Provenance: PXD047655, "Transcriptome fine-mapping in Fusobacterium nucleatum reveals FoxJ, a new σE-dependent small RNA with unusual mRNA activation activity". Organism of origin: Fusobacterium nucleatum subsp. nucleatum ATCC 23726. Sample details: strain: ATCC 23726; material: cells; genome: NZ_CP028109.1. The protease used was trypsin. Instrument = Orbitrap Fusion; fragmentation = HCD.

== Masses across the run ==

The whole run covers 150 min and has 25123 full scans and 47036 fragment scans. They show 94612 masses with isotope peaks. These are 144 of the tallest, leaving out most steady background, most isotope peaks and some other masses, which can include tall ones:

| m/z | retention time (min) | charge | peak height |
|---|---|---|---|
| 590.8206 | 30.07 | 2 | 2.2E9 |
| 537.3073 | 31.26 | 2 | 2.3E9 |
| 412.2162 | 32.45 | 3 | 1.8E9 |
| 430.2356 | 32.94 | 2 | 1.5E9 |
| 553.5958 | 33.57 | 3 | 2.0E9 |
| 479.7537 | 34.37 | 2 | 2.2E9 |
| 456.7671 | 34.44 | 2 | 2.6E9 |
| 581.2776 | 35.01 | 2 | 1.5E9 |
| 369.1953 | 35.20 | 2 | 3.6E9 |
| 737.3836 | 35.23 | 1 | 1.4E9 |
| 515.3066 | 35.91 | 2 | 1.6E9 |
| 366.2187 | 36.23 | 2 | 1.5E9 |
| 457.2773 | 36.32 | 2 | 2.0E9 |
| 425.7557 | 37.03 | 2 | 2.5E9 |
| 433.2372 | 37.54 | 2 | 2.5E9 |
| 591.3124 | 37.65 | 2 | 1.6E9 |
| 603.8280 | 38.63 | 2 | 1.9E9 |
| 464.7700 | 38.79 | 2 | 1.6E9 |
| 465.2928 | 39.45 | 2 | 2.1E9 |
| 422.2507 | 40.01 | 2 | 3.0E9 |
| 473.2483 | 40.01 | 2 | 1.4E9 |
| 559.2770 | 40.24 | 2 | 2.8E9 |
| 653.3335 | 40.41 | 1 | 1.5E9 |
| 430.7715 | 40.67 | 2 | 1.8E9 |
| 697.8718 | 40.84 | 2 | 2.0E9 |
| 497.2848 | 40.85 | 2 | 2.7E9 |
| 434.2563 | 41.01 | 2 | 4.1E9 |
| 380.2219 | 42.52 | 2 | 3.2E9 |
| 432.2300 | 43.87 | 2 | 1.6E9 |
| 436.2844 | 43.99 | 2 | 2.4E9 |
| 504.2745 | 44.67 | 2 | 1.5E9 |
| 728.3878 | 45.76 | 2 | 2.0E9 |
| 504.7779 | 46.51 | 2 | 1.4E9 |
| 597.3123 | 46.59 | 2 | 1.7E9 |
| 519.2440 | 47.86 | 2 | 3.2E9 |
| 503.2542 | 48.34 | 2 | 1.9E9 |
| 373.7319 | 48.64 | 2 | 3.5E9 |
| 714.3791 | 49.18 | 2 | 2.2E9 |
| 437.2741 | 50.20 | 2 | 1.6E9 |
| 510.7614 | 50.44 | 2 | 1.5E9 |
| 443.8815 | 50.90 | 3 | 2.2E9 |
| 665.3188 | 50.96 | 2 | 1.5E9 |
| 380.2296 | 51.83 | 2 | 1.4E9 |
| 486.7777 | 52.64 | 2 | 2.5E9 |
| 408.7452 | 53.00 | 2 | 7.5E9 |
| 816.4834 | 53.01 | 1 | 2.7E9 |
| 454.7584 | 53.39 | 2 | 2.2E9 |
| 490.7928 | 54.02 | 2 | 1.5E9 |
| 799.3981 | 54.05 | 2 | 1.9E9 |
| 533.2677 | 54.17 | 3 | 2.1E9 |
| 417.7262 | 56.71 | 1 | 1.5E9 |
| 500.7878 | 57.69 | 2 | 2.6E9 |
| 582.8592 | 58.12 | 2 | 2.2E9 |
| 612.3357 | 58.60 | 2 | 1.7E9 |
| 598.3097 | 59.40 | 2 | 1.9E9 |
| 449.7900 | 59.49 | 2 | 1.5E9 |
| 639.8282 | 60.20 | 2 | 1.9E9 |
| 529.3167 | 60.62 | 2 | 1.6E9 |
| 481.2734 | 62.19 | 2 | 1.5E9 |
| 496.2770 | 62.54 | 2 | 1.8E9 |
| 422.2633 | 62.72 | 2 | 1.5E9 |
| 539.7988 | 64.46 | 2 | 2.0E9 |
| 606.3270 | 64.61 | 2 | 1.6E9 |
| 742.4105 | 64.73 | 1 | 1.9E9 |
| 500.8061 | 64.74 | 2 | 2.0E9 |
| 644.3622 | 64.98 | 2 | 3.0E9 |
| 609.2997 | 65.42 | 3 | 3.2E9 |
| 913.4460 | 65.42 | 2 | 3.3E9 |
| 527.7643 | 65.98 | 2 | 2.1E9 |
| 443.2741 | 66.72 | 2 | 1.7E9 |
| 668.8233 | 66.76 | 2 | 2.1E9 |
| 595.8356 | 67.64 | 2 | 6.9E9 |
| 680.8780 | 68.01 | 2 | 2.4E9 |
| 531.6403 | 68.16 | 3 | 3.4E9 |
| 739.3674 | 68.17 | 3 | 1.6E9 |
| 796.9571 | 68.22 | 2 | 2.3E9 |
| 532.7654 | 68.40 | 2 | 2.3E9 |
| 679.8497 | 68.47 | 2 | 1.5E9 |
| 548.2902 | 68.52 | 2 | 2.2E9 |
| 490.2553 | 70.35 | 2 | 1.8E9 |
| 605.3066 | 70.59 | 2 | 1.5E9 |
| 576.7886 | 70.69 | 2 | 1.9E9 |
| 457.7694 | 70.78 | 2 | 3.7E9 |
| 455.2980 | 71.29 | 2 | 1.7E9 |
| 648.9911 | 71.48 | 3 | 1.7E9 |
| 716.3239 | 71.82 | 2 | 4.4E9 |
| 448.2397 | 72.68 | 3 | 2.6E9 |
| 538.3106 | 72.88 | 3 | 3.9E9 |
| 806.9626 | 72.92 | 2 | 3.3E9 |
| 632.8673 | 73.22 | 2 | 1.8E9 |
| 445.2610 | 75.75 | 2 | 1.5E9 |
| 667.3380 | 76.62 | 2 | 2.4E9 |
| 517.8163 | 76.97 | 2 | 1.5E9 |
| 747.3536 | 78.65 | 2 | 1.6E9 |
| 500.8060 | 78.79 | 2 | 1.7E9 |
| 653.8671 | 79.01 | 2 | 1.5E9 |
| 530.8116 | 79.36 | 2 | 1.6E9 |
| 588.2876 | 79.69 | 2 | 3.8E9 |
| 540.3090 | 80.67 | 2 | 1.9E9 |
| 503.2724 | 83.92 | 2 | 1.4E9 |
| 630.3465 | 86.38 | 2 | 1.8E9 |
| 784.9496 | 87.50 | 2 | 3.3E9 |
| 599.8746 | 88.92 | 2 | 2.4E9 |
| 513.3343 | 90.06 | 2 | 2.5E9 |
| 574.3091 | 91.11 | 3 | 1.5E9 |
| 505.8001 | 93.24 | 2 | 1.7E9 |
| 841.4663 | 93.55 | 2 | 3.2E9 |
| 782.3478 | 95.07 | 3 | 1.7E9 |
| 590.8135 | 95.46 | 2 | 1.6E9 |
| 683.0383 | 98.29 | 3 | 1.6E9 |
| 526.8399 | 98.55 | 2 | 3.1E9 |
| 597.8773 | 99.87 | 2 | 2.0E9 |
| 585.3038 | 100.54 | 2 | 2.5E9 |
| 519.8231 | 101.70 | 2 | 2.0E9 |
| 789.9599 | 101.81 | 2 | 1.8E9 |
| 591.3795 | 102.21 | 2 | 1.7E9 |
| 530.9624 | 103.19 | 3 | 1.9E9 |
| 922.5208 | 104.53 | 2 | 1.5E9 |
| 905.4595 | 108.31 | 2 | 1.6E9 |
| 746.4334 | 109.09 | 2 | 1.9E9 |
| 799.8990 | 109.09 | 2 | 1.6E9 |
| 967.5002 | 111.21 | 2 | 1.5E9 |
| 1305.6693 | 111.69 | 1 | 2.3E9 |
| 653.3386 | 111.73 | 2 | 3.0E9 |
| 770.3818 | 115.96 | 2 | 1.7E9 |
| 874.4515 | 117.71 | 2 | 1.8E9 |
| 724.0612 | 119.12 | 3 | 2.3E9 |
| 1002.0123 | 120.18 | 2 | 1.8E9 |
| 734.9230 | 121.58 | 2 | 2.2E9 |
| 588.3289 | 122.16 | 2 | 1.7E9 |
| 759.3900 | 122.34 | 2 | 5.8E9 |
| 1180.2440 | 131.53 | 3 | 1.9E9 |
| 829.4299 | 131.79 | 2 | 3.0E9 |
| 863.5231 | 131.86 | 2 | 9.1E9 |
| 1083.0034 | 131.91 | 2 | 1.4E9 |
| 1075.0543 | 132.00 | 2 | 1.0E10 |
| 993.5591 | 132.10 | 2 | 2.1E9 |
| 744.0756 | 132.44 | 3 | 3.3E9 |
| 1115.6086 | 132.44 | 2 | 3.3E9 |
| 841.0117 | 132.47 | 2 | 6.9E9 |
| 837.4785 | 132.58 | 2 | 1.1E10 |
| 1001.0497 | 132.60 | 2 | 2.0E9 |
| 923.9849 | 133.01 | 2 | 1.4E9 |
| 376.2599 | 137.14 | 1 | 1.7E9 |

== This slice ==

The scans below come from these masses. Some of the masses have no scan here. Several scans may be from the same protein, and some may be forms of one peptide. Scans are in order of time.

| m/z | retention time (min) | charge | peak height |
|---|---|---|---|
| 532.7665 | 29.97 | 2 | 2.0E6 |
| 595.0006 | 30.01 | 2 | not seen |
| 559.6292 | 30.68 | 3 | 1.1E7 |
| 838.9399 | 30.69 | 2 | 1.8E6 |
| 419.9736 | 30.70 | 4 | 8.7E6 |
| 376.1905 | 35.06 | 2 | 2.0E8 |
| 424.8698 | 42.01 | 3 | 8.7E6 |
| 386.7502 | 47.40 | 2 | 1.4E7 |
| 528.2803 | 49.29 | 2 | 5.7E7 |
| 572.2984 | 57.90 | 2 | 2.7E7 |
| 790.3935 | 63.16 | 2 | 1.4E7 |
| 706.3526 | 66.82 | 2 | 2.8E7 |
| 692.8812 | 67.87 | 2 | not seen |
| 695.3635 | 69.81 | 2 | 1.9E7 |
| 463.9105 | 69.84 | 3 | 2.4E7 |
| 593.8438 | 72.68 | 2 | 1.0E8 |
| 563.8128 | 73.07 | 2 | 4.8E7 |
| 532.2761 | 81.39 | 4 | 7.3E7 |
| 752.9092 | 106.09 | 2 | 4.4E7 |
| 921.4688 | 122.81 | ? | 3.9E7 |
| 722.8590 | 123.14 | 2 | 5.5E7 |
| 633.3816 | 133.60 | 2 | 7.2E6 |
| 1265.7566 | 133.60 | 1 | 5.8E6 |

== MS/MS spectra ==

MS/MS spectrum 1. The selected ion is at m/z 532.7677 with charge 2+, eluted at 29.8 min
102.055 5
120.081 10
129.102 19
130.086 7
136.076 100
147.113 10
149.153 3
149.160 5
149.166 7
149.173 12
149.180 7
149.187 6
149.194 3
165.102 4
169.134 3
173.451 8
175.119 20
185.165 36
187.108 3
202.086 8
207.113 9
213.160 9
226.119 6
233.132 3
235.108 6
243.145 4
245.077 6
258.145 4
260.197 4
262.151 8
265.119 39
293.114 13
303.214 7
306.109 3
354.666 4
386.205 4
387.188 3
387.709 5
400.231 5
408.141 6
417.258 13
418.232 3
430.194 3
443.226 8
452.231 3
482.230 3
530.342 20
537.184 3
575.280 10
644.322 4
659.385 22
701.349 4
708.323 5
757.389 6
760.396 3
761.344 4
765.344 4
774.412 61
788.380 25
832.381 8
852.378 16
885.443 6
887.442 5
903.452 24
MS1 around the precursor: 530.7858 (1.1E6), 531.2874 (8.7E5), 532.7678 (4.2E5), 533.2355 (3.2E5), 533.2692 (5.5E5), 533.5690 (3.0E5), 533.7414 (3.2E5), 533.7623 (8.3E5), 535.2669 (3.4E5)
Interpretation: IVSGPEM[+15.9949]STK, 90%
Ions assigned: 147.113: y1; 482.230: y4; 708.323: y6; 354.666: y6^2; 765.344: y7; 852.378: y8; 213.160: b2; 129.102: y1-H2O; 130.086: y1-NH3; 418.232: y4-CH4SO; 644.322: y6-CH4SO; 701.349: y7-CH4SO; 788.380: y8-CH4SO; 887.442: y9-CH4SO; 185.165: a2; 102.055: E immonium
Further peaks fit a co-eluting peptide: YEDEINKR, charge 2, m/z 533.76; its peaks: 175.119: y1; 293.114: b2; 303.214: y2; 408.141: b3; 417.258: y3; 530.342: y4; 537.184: b4; 659.385: y5; 774.412: y6; 903.452: y7

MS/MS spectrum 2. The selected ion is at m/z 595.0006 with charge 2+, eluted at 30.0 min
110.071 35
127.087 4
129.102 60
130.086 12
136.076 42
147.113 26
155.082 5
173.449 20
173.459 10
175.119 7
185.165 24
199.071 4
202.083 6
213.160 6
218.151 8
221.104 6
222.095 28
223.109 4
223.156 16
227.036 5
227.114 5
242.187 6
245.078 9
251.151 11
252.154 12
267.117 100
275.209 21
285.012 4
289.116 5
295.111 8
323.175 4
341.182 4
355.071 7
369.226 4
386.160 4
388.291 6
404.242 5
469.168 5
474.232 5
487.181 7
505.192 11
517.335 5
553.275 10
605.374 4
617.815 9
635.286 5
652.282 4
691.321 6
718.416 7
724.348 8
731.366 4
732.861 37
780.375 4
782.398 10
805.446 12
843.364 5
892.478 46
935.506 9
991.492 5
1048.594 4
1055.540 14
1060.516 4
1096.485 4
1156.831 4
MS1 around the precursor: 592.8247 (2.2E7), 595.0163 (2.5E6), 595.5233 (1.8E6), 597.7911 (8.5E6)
Interpretation: unidentified

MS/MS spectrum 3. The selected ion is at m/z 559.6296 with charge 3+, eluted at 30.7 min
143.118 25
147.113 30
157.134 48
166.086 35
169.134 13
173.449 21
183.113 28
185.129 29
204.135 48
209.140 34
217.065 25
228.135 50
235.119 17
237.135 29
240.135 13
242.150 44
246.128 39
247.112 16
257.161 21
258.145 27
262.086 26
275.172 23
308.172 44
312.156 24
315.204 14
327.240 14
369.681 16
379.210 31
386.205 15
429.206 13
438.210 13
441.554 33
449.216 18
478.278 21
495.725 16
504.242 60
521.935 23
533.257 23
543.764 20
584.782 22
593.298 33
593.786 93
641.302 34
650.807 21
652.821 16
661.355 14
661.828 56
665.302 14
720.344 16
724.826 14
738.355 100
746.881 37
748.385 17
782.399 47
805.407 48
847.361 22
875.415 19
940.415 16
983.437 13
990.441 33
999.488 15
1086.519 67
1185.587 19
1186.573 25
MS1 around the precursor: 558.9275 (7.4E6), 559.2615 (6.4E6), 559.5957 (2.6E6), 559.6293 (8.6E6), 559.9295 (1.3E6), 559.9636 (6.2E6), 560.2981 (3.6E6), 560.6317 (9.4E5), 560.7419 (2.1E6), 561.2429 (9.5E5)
Interpretation: IAGIHVSGHGSKEEQK, 99%
Ions assigned: 147.113: y1; 275.172: y2; 533.257: y4; 661.355: y5; 748.385: y6; 805.407: y7; 999.488: y9; 1086.519: y10; 543.764: y10^2; 1185.587: y11; 593.298: y11^2; 661.828: y12^2; 746.881: y14^2; 782.399: y15^2; 521.935: y15^3; 185.129: b2; 242.150: b3; 257.161: y2-H2O; 258.145: y2-NH3; 386.205: y3-H2O; 584.782: y11-NH3^2; 652.821: y12-H2O^2; 157.134: a2; 209.140: int. HV-CO; 237.135: int. HV; 308.172: int. GIH; 379.210: int. AGIH
Further peaks fit a co-eluting peptide: GAVM[+15.9949]NPVDHPHGGGEGK, charge 3, m/z 558.93; its peaks: 204.135: y2; 228.135: b3; 504.242: y6; 641.302: y7; 738.355: y8; 875.415: y9; 990.441: y10

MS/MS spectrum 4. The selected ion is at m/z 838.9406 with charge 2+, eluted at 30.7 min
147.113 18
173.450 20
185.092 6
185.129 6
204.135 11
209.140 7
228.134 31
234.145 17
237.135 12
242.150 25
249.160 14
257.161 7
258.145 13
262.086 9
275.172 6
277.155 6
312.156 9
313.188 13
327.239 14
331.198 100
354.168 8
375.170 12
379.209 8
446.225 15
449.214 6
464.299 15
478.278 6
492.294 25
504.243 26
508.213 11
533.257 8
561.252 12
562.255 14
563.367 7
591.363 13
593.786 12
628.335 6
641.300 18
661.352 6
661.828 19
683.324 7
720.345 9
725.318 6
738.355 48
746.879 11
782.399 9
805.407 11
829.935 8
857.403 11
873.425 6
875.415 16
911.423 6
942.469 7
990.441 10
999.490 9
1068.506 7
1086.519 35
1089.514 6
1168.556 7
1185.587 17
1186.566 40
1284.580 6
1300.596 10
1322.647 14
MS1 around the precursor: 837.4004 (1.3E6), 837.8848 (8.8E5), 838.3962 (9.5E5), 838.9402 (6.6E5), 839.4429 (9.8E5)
Same neutral mass as scan 3, at another charge and at about the same time. The peaks in common include that scan's y5, y7, y9, y10, y11, y12^2, y14^2 and y15^2.
Interpretation: IAGIHVSGHGSKEEQK, 99%
Ions assigned: 147.113: y1; 275.172: y2; 533.257: y4; 661.352: y5; 805.407: y7; 942.469: y8; 999.490: y9; 1086.519: y10; 1185.587: y11; 1322.647: y12; 661.828: y12^2; 746.879: y14^2; 782.399: y15^2; 185.129: b2; 242.150: b3; 492.294: b5; 591.363: b6; 257.161: y2-H2O; 258.145: y2-NH3; 1068.506: y10-H2O; 1168.556: y11-NH3; 628.335: b13-H2O^2; 464.299: a5; 563.367: a6; 829.935: precursor-H2O^2; 379.209: int. AGIH

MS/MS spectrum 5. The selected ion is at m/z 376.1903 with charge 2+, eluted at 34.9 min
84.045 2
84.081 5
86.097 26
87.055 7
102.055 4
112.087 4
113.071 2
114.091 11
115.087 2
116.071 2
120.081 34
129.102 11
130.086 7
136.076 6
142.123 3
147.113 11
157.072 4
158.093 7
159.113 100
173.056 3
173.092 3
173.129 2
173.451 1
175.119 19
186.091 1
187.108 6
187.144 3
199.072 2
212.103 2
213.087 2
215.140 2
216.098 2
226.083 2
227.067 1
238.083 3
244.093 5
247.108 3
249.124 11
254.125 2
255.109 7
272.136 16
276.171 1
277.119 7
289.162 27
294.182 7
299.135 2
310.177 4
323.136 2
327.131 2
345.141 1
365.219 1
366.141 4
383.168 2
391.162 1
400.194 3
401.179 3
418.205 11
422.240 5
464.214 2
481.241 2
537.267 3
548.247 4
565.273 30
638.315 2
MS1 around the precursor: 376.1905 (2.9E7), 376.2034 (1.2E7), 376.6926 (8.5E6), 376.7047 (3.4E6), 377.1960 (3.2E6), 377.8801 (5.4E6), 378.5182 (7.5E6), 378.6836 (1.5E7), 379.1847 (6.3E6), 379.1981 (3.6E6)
Interpretation: SVGDAFR, 35%
Ions assigned: 175.119: y1; 565.273: y5; 187.108: b2; 158.093: y1-NH3; 548.247: y5-NH3; 159.113: a2; 173.056: int. GD; 244.093: int. GDA; 391.162: int. GDAF; 112.087: R-NH3 immonium; 120.081: F immonium

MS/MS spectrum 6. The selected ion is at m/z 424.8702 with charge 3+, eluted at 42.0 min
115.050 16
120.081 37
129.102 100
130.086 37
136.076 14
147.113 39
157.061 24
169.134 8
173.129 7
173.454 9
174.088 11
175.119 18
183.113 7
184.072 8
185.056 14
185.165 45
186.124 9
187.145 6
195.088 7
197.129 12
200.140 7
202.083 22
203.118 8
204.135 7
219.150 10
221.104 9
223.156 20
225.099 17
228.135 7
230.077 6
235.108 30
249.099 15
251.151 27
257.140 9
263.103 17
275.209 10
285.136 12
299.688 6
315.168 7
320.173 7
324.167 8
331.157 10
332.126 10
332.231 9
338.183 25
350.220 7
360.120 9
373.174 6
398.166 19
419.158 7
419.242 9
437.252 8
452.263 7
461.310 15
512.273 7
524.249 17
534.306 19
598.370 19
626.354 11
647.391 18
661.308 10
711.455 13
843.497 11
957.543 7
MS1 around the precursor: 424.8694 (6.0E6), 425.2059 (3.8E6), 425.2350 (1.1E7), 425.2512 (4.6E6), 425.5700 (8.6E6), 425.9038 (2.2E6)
Interpretation: HFMPVHGEYR, 99%
Ions assigned: 175.119: y1; 338.183: y2; 524.249: y4; 661.308: y5; 331.157: y5^2; 285.136: b2; 320.173: y2-H2O; 398.166: b3-H2O; 257.140: a2; 120.081: F immonium; 136.076: Y immonium

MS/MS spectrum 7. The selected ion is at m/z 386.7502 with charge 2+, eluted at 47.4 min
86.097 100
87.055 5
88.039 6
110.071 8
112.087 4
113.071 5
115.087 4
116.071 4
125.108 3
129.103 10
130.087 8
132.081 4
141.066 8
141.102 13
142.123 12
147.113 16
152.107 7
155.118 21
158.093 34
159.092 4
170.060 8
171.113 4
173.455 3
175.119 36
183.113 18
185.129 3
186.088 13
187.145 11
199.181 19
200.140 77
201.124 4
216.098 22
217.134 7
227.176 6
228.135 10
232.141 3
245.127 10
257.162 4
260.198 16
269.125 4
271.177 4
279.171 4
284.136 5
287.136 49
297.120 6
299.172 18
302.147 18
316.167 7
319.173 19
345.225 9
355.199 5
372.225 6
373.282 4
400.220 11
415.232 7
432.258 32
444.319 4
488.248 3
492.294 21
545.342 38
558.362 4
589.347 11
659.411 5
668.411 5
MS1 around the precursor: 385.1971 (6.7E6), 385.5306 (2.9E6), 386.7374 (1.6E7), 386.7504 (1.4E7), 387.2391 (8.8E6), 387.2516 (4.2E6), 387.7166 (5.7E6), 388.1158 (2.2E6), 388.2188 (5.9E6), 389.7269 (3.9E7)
Interpretation: LTNALIK, 98%
Ions assigned: 147.113: y1; 260.198: y2; 373.282: y3; 444.319: y4; 558.362: y5; 659.411: y6; 400.220: b4; 129.103: y1-H2O; 130.087: y1-NH3; 187.145: a2; 372.225: a4; 269.125: int. TNA-H2O; 287.136: int. TNA; 299.172: int. NAL; 86.097: L/I immonium; 87.055: N immonium

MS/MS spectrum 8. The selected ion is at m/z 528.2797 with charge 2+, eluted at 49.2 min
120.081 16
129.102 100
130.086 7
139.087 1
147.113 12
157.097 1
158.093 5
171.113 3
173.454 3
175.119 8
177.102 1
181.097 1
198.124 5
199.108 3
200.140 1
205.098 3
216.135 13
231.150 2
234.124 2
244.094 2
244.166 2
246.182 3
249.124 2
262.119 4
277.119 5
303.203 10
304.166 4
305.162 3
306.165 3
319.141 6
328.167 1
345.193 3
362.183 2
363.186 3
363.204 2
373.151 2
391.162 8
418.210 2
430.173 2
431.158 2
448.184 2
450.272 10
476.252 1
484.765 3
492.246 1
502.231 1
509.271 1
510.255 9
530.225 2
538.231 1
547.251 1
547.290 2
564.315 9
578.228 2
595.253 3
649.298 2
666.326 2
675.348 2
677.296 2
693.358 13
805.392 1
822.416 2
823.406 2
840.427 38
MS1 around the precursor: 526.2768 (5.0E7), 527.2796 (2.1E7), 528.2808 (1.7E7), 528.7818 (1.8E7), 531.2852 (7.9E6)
Interpretation: SKFENFGVK, 99%
Ions assigned: 147.113: y1; 246.182: y2; 303.203: y3; 450.272: y4; 564.315: y5; 693.358: y6; 840.427: y7; 484.765: y8^2; 216.135: b2; 363.204: b3; 492.246: b4; 129.102: y1-H2O; 130.086: y1-NH3; 547.290: y5-NH3; 675.348: y6-H2O; 822.416: y7-H2O; 823.406: y7-NH3; 476.252: y8-NH3^2; 198.124: b2-H2O; 199.108: b2-NH3; 345.193: b3-H2O; 157.097: int. GV; 177.102: int. FG-CO; 205.098: int. FG; 234.124: int. NF-CO; 244.094: int. EN; 249.124: int. FE-CO; 262.119: int. NF; 277.119: int. FE; 304.166: int. FGV; 319.141: int. NFG; 373.151: int. FEN-H2O; 391.162: int. FEN; 418.210: int. NFGV; 448.184: int. ENFG; 538.231: int. FENF; 120.081: F immonium

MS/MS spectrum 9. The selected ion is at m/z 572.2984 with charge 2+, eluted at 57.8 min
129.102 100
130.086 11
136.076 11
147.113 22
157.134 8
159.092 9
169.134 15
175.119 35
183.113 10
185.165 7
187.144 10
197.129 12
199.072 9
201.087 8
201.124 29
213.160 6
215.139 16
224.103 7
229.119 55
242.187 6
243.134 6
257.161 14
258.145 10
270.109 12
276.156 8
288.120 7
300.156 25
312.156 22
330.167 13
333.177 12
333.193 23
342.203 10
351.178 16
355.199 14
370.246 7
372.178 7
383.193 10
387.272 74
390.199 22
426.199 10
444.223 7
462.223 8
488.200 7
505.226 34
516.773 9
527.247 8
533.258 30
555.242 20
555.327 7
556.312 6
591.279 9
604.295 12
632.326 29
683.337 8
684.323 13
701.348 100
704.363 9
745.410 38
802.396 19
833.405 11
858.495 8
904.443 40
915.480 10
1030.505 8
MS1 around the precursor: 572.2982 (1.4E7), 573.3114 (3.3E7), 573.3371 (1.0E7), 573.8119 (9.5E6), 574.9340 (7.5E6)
Interpretation: IDLTPVDNEK, 99%
Ions assigned: 147.113: y1; 276.156: y2; 390.199: y3; 505.226: y4; 604.295: y5; 701.348: y6; 351.178: y6^2; 802.396: y7; 915.480: y8; 1030.505: y9; 229.119: b2; 342.203: b3; 129.102: y1-H2O; 130.086: y1-NH3; 258.145: y2-H2O; 488.200: y4-NH3; 683.337: y6-H2O; 684.323: y6-NH3; 201.124: a2; 312.156: int. PVD; 330.167: int. DLT; 426.199: int. PVDN; 555.242: int. PVDNE

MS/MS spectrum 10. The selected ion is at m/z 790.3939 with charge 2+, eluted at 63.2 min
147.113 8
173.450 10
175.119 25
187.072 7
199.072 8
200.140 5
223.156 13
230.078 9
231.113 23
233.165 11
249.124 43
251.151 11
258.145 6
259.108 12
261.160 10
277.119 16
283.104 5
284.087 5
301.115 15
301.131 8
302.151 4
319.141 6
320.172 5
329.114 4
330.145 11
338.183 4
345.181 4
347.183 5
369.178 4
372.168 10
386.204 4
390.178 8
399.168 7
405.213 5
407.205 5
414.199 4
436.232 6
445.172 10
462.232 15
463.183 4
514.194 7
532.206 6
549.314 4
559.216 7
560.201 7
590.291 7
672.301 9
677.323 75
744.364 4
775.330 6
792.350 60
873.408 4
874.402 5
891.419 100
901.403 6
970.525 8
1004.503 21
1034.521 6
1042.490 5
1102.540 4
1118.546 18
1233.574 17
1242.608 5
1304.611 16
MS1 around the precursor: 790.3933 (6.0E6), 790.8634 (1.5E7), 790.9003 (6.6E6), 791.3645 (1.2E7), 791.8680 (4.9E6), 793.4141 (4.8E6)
Interpretation: VTHSIADSYC[+57.0215]LSVK, 60%
Ions assigned: 147.113: y1; 1042.490: y9; 1242.608: y11; 338.183: b3; 320.172: b3-H2O; 407.205: b4-H2O
Further peaks fit a co-eluting peptide: EFADNIVDSQGTER, charge 2, m/z 790.86; its peaks: 175.119: y1; 277.119: b2; 462.232: y4; 463.183: b4; 590.291: y5; 677.323: y6; 792.350: y7; 891.419: y8; 1004.503: y9; 1118.546: y10; 1233.574: y11; 1304.611: y12

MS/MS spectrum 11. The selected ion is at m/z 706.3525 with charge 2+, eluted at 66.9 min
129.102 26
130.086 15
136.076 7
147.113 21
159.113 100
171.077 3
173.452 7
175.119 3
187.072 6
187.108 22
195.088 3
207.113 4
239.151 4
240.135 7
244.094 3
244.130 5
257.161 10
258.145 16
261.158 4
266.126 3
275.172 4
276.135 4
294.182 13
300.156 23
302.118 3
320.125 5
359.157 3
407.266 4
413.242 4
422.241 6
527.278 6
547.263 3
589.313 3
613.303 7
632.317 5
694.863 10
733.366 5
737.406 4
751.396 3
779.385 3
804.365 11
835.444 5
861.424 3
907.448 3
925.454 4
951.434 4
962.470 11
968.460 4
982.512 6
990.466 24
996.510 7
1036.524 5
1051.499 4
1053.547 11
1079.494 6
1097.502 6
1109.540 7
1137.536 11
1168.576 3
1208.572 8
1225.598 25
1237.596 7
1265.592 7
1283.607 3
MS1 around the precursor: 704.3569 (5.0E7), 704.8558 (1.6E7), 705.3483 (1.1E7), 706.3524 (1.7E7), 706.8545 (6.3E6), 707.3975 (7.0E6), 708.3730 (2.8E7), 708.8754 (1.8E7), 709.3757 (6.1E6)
Interpretation: SVGDAFRQEFQK, 99%
Ions assigned: 147.113: y1; 275.172: y2; 422.241: y3; 835.444: y6; 982.512: y7; 1053.547: y8; 527.278: y8^2; 1168.576: y9; 1225.598: y10; 613.303: y10^2; 187.108: b2; 244.130: b3; 359.157: b4; 733.366: b7; 861.424: b8; 990.466: b9; 1137.536: b10; 1265.592: b11; 129.102: y1-H2O; 130.086: y1-NH3; 257.161: y2-H2O; 258.145: y2-NH3; 1036.524: y8-NH3; 1208.572: y10-NH3; 159.113: a2; 962.470: a9; 1109.540: a10; 1237.596: a11; 187.072: int. DA; 244.094: int. GDA; 276.135: int. FQ

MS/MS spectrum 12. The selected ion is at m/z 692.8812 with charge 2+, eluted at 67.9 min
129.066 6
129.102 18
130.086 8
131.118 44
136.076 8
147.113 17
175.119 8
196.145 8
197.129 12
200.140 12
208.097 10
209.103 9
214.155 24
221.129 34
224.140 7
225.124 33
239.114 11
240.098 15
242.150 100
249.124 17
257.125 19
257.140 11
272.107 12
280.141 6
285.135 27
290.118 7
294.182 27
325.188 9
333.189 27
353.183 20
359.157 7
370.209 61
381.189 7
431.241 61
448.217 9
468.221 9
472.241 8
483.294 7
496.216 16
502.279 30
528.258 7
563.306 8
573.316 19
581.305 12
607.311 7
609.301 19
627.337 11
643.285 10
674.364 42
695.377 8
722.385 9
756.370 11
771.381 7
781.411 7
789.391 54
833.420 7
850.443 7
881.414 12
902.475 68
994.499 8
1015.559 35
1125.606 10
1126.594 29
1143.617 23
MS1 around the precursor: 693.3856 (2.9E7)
Interpretation: IQQIIDTAAHFK, 99%
Ions assigned: 147.113: y1; 294.182: y2; 431.241: y3; 502.279: y4; 573.316: y5; 674.364: y6; 789.391: y7; 902.475: y8; 1015.559: y9; 1143.617: y10; 242.150: b2; 370.209: b3; 483.294: b4; 129.102: y1-H2O; 130.086: y1-NH3; 771.381: y7-H2O; 1125.606: y10-H2O; 1126.594: y10-NH3; 563.306: y10-H2O^2; 627.337: y11-H2O^2; 224.140: b2-H2O; 225.124: b2-NH3; 353.183: b3-NH3; 214.155: a2; 209.103: int. AH; 257.125: int. QQ; 257.140: int. HF-CO; 280.141: int. AAH; 285.135: int. HF; 359.157: int. DTAA; 381.189: int. TAAH

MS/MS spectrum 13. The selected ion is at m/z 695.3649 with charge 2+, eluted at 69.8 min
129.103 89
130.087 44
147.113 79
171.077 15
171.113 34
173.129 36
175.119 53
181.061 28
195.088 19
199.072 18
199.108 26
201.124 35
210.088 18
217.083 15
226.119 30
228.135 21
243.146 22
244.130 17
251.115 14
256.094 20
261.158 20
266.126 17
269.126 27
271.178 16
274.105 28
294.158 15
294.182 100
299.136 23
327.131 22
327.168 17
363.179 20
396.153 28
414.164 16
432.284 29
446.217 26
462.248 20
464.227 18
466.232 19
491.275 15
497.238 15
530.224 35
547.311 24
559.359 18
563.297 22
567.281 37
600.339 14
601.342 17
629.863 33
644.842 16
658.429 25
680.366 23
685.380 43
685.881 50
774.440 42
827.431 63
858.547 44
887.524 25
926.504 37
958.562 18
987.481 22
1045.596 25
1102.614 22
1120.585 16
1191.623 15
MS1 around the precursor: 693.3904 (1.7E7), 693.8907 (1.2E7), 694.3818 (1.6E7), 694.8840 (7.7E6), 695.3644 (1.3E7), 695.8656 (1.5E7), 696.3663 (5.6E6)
Interpretation: TPAGHVFLTGDFK, 99%
Ions assigned: 147.113: y1; 294.182: y2; 466.232: y4; 567.281: y5; 680.366: y6; 827.431: y7; 926.504: y8; 1120.585: y10; 1191.623: y11; 644.842: y12^2; 199.108: b2; 327.168: b4; 464.227: b5; 563.297: b6; 129.103: y1-H2O; 130.087: y1-NH3; 446.217: b5-H2O; 171.113: a2; 226.119: int. PAG; 256.094: int. TGD-H2O; 266.126: int. AGH; 274.105: int. TGD; 294.158: int. GHV; 363.179: int. PAGH; 462.248: int. PAGHV
Further peaks fit a co-eluting peptide: EREDSIVTGIIR, charge 2, m/z 694.38; its peaks: 175.119: y1; 530.224: b4; 559.359: y5; 658.429: y6; 858.547: y8; 987.481: b9; 1102.614: y10

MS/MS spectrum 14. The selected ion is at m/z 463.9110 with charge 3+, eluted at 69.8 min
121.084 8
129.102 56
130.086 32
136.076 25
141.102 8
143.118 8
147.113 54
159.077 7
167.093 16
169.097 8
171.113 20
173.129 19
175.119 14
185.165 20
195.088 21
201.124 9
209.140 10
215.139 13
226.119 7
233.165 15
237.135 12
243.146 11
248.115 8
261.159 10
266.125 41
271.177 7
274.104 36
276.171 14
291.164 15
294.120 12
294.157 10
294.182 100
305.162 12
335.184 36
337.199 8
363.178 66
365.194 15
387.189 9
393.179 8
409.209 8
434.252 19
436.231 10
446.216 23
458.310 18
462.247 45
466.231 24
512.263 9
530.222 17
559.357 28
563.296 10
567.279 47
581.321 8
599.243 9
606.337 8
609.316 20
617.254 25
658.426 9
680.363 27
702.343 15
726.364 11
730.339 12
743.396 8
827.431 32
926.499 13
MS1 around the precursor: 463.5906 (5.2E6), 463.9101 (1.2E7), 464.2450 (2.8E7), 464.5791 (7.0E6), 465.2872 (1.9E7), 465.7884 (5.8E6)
The same neutral mass as scan 13, in a different charge state and at about the same time. Shared peaks include scan 13's b6, y1, y2, y4, y5, y6, y7 and y8.
Interpretation: TPAGHVFLTGDFK, 99%
Ions assigned: 147.113: y1; 294.182: y2; 409.209: y3; 466.231: y4; 567.279: y5; 680.363: y6; 827.431: y7; 926.499: y8; 563.296: b6; 129.102: y1-H2O; 130.086: y1-NH3; 276.171: y2-H2O; 446.216: b5-H2O; 171.113: a2; 226.119: int. PAG; 266.125: int. AGH; 274.104: int. TGD; 294.157: int. GHV; 363.178: int. PAGH; 365.194: int. AGHV; 387.189: int. LTGD; 462.247: int. PAGHV; 609.316: int. PAGHVF
Further peaks fit a co-eluting peptide: EREDSIVTGIIR, charge 3, m/z 463.26; its peaks: 175.119: y1; 458.310: y4; 530.222: b4; 559.357: y5; 617.254: b5; 658.426: y6; 730.339: b6

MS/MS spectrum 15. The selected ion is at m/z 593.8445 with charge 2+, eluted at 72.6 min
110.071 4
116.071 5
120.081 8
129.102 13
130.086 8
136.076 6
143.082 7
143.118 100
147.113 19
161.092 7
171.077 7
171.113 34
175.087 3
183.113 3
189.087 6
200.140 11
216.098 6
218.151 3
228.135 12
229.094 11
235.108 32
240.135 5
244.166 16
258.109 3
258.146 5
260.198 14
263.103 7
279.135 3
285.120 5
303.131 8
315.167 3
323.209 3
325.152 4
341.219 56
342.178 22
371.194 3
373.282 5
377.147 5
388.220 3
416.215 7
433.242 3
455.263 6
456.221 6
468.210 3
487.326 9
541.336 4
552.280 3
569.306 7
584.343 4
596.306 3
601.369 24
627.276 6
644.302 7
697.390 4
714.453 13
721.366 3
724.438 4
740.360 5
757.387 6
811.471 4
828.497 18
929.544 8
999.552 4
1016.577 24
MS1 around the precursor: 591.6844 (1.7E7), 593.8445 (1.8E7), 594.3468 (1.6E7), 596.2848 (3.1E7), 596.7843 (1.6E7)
Interpretation: AVSTNINNILK, 99%
Ions assigned: 147.113: y1; 260.198: y2; 373.282: y3; 487.326: y4; 601.369: y5; 714.453: y6; 828.497: y7; 929.544: y8; 1016.577: y9; 171.113: b2; 258.146: b3; 129.102: y1-H2O; 130.086: y1-NH3; 584.343: y5-NH3; 811.471: y7-NH3; 999.552: y9-NH3; 240.135: b3-H2O; 143.118: a2; 161.092: int. ST-CO; 171.077: int. ST-H2O; 189.087: int. ST; 200.140: int. NI-CO; 216.098: int. TN; 228.135: int. NI; 229.094: int. NN; 285.120: int. STN-H2O; 303.131: int. STN; 341.219: int. NIL; 342.178: int. NIN; 416.215: int. STNI; 455.263: int. INNI; 456.221: int. NINN

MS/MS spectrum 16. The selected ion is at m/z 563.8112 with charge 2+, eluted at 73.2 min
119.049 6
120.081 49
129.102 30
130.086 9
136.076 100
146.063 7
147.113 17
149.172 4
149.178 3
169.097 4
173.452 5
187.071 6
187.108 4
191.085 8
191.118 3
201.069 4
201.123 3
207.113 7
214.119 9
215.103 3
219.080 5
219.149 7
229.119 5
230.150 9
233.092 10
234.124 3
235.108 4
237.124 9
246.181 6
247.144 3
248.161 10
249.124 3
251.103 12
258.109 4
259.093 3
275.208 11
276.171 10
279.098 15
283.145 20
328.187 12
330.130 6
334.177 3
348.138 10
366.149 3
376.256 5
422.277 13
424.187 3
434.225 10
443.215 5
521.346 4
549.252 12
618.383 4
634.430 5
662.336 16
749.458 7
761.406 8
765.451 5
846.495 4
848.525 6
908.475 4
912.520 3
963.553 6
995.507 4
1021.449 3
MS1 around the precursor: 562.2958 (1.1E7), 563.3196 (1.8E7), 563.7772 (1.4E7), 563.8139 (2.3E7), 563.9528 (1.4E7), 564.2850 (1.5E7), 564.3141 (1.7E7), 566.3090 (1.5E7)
Interpretation: YDVDLVFKK, 99%
Ions assigned: 147.113: y1; 275.208: y2; 422.277: y3; 521.346: y4; 634.430: y5; 749.458: y6; 848.525: y7; 963.553: y8; 279.098: b2; 129.102: y1-H2O; 130.086: y1-NH3; 251.103: a2; 187.108: int. DV-CO; 201.123: int. DL-CO; 215.103: int. DV; 219.149: int. VF-CO; 229.119: int. DL; 247.144: int. VF; 276.171: int. FK; 328.187: int. VDL; 330.130: int. DVD; 443.215: int. DVDL; 120.081: F immonium; 136.076: Y immonium
Further peaks fit a co-eluting peptide: MSFVLDGETK, charge 2, m/z 563.78; its peaks: 219.080: b2; 248.161: y2; 366.149: b3; 434.225: y4; 549.252: y5; 662.336: y6; 761.406: y7; 908.475: y8; 995.507: y9

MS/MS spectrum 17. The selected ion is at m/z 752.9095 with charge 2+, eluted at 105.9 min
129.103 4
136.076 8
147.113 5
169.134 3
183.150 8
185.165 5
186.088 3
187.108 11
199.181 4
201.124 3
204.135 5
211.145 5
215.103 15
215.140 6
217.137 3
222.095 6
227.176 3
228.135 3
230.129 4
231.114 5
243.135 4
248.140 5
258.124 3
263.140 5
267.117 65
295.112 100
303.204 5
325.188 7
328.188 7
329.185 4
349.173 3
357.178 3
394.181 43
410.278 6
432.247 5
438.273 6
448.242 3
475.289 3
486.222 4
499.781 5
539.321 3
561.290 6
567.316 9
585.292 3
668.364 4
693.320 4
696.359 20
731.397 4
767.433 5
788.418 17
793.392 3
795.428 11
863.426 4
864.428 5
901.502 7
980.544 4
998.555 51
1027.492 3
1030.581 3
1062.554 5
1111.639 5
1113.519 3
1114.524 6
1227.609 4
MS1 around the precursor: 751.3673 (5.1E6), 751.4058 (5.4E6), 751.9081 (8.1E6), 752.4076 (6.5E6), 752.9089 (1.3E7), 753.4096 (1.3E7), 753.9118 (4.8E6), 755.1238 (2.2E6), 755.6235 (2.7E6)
Interpretation: MYVIPLGGLEEVGK, 99%
Ions assigned: 147.113: y1; 204.135: y2; 303.204: y3; 432.247: y4; 561.290: y5; 731.397: y7; 788.418: y8; 901.502: y9; 998.555: y10; 499.781: y10^2; 1111.639: y11; 295.112: b2; 394.181: b3; 129.103: y1-H2O; 187.108: y2-NH3; 980.544: y10-H2O; 267.117: a2; 183.150: int. IP-CO; 211.145: int. IP; 215.140: int. LE-CO; 228.135: int. LGG; 243.135: int. LE; 263.140: int. YV; 325.188: int. PLGG; 357.178: int. GGLE; 438.273: int. PLGGL; 567.316: int. PLGGLE; 136.076: Y immonium

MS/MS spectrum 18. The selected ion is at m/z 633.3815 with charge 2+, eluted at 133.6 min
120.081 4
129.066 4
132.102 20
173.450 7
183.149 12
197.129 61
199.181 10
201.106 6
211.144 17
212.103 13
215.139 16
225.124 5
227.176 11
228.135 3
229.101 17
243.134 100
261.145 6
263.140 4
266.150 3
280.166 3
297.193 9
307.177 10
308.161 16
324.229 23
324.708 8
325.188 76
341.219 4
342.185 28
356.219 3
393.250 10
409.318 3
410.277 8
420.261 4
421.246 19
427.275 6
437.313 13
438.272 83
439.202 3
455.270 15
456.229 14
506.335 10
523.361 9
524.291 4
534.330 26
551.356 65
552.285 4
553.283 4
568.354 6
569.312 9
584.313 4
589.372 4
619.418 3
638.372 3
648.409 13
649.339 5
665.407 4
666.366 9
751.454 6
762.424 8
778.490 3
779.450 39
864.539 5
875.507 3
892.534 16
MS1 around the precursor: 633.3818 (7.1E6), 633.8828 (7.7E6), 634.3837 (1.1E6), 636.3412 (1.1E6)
Interpretation: NPIILPMLLEI, 99%
Ions assigned: 132.102: y1; 261.145: y2; 212.103: b2; 325.188: b3; 438.272: b4; 551.356: b5; 648.409: b6; 779.450: b7; 892.534: b8; 243.134: y2-H2O; 356.219: y3-H2O; 307.177: b3-H2O; 308.161: b3-NH3; 420.261: b4-H2O; 421.246: b4-NH3; 534.330: b5-NH3; 762.424: b7-NH3; 875.507: b8-NH3; 297.193: a3; 410.277: a4; 523.361: a5; 751.454: a7; 864.539: a8; 183.149: int. PI-CO; 199.181: int. II-CO; 201.106: int. PM-CO; 211.144: int. PI; 227.176: int. II; 229.101: int. PM; 324.229: int. PII; 342.185: int. LPM; 437.313: int. PIIL; 455.270: int. ILPM; 584.313: int. PMLLE; 665.407: int. PIILPM

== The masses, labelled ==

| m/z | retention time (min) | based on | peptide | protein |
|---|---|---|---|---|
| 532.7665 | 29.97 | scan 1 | IVSGPEM[+15.9949]STK | rnj |
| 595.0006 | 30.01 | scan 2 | no label | - |
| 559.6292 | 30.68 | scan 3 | IAGIHVSGHGSKEEQK | rnj |
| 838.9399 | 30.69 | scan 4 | IAGIHVSGHGSKEEQK | rnj |
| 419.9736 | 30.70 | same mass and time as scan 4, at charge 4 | IAGIHVSGHGSKEEQK | rnj |
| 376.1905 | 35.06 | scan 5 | SVGDAFR (only a guess) | rnj, if the peptide is right |
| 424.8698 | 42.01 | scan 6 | HFMPVHGEYR | rnj |
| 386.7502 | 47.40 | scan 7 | LTNALIK | rnj |
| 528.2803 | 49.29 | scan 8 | SKFENFGVK | rnj |
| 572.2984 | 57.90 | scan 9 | IDLTPVDNEK | rnj |
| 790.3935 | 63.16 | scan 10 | VTHSIADSYC[+57.0215]LSVK (uncertain) | rnj, if the peptide is right |
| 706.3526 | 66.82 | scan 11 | SVGDAFRQEFQK | rnj |
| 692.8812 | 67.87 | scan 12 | IQQIIDTAAHFK | rnj |
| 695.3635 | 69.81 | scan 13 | TPAGHVFLTGDFK | rnj |
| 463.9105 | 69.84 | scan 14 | TPAGHVFLTGDFK | rnj |
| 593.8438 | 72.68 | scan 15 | AVSTNINNILK | rnj |
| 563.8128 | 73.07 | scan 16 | YDVDLVFKK | rnj |
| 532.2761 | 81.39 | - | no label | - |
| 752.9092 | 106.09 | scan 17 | MYVIPLGGLEEVGK | rnj |
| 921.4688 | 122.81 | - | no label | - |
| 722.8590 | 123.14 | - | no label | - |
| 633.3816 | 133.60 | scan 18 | NPIILPMLLEI | rnj |
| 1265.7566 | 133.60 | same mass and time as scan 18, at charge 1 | NPIILPMLLEI | rnj |

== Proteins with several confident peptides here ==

- Scans 1, 3, 4, 6, 7, 8, 9, 11, 12, 13, 14, 15, 16, 17 and 18: 13 peptides of Ribonuclease J (rnj, D5RD58). These scans cover residues 57-70, 149-164, 206-228, 263-274, 291-302, 393-428, 438-447, 533-542 and 598-608 of its 608 residues. Scans 5 and 10 may belong here too.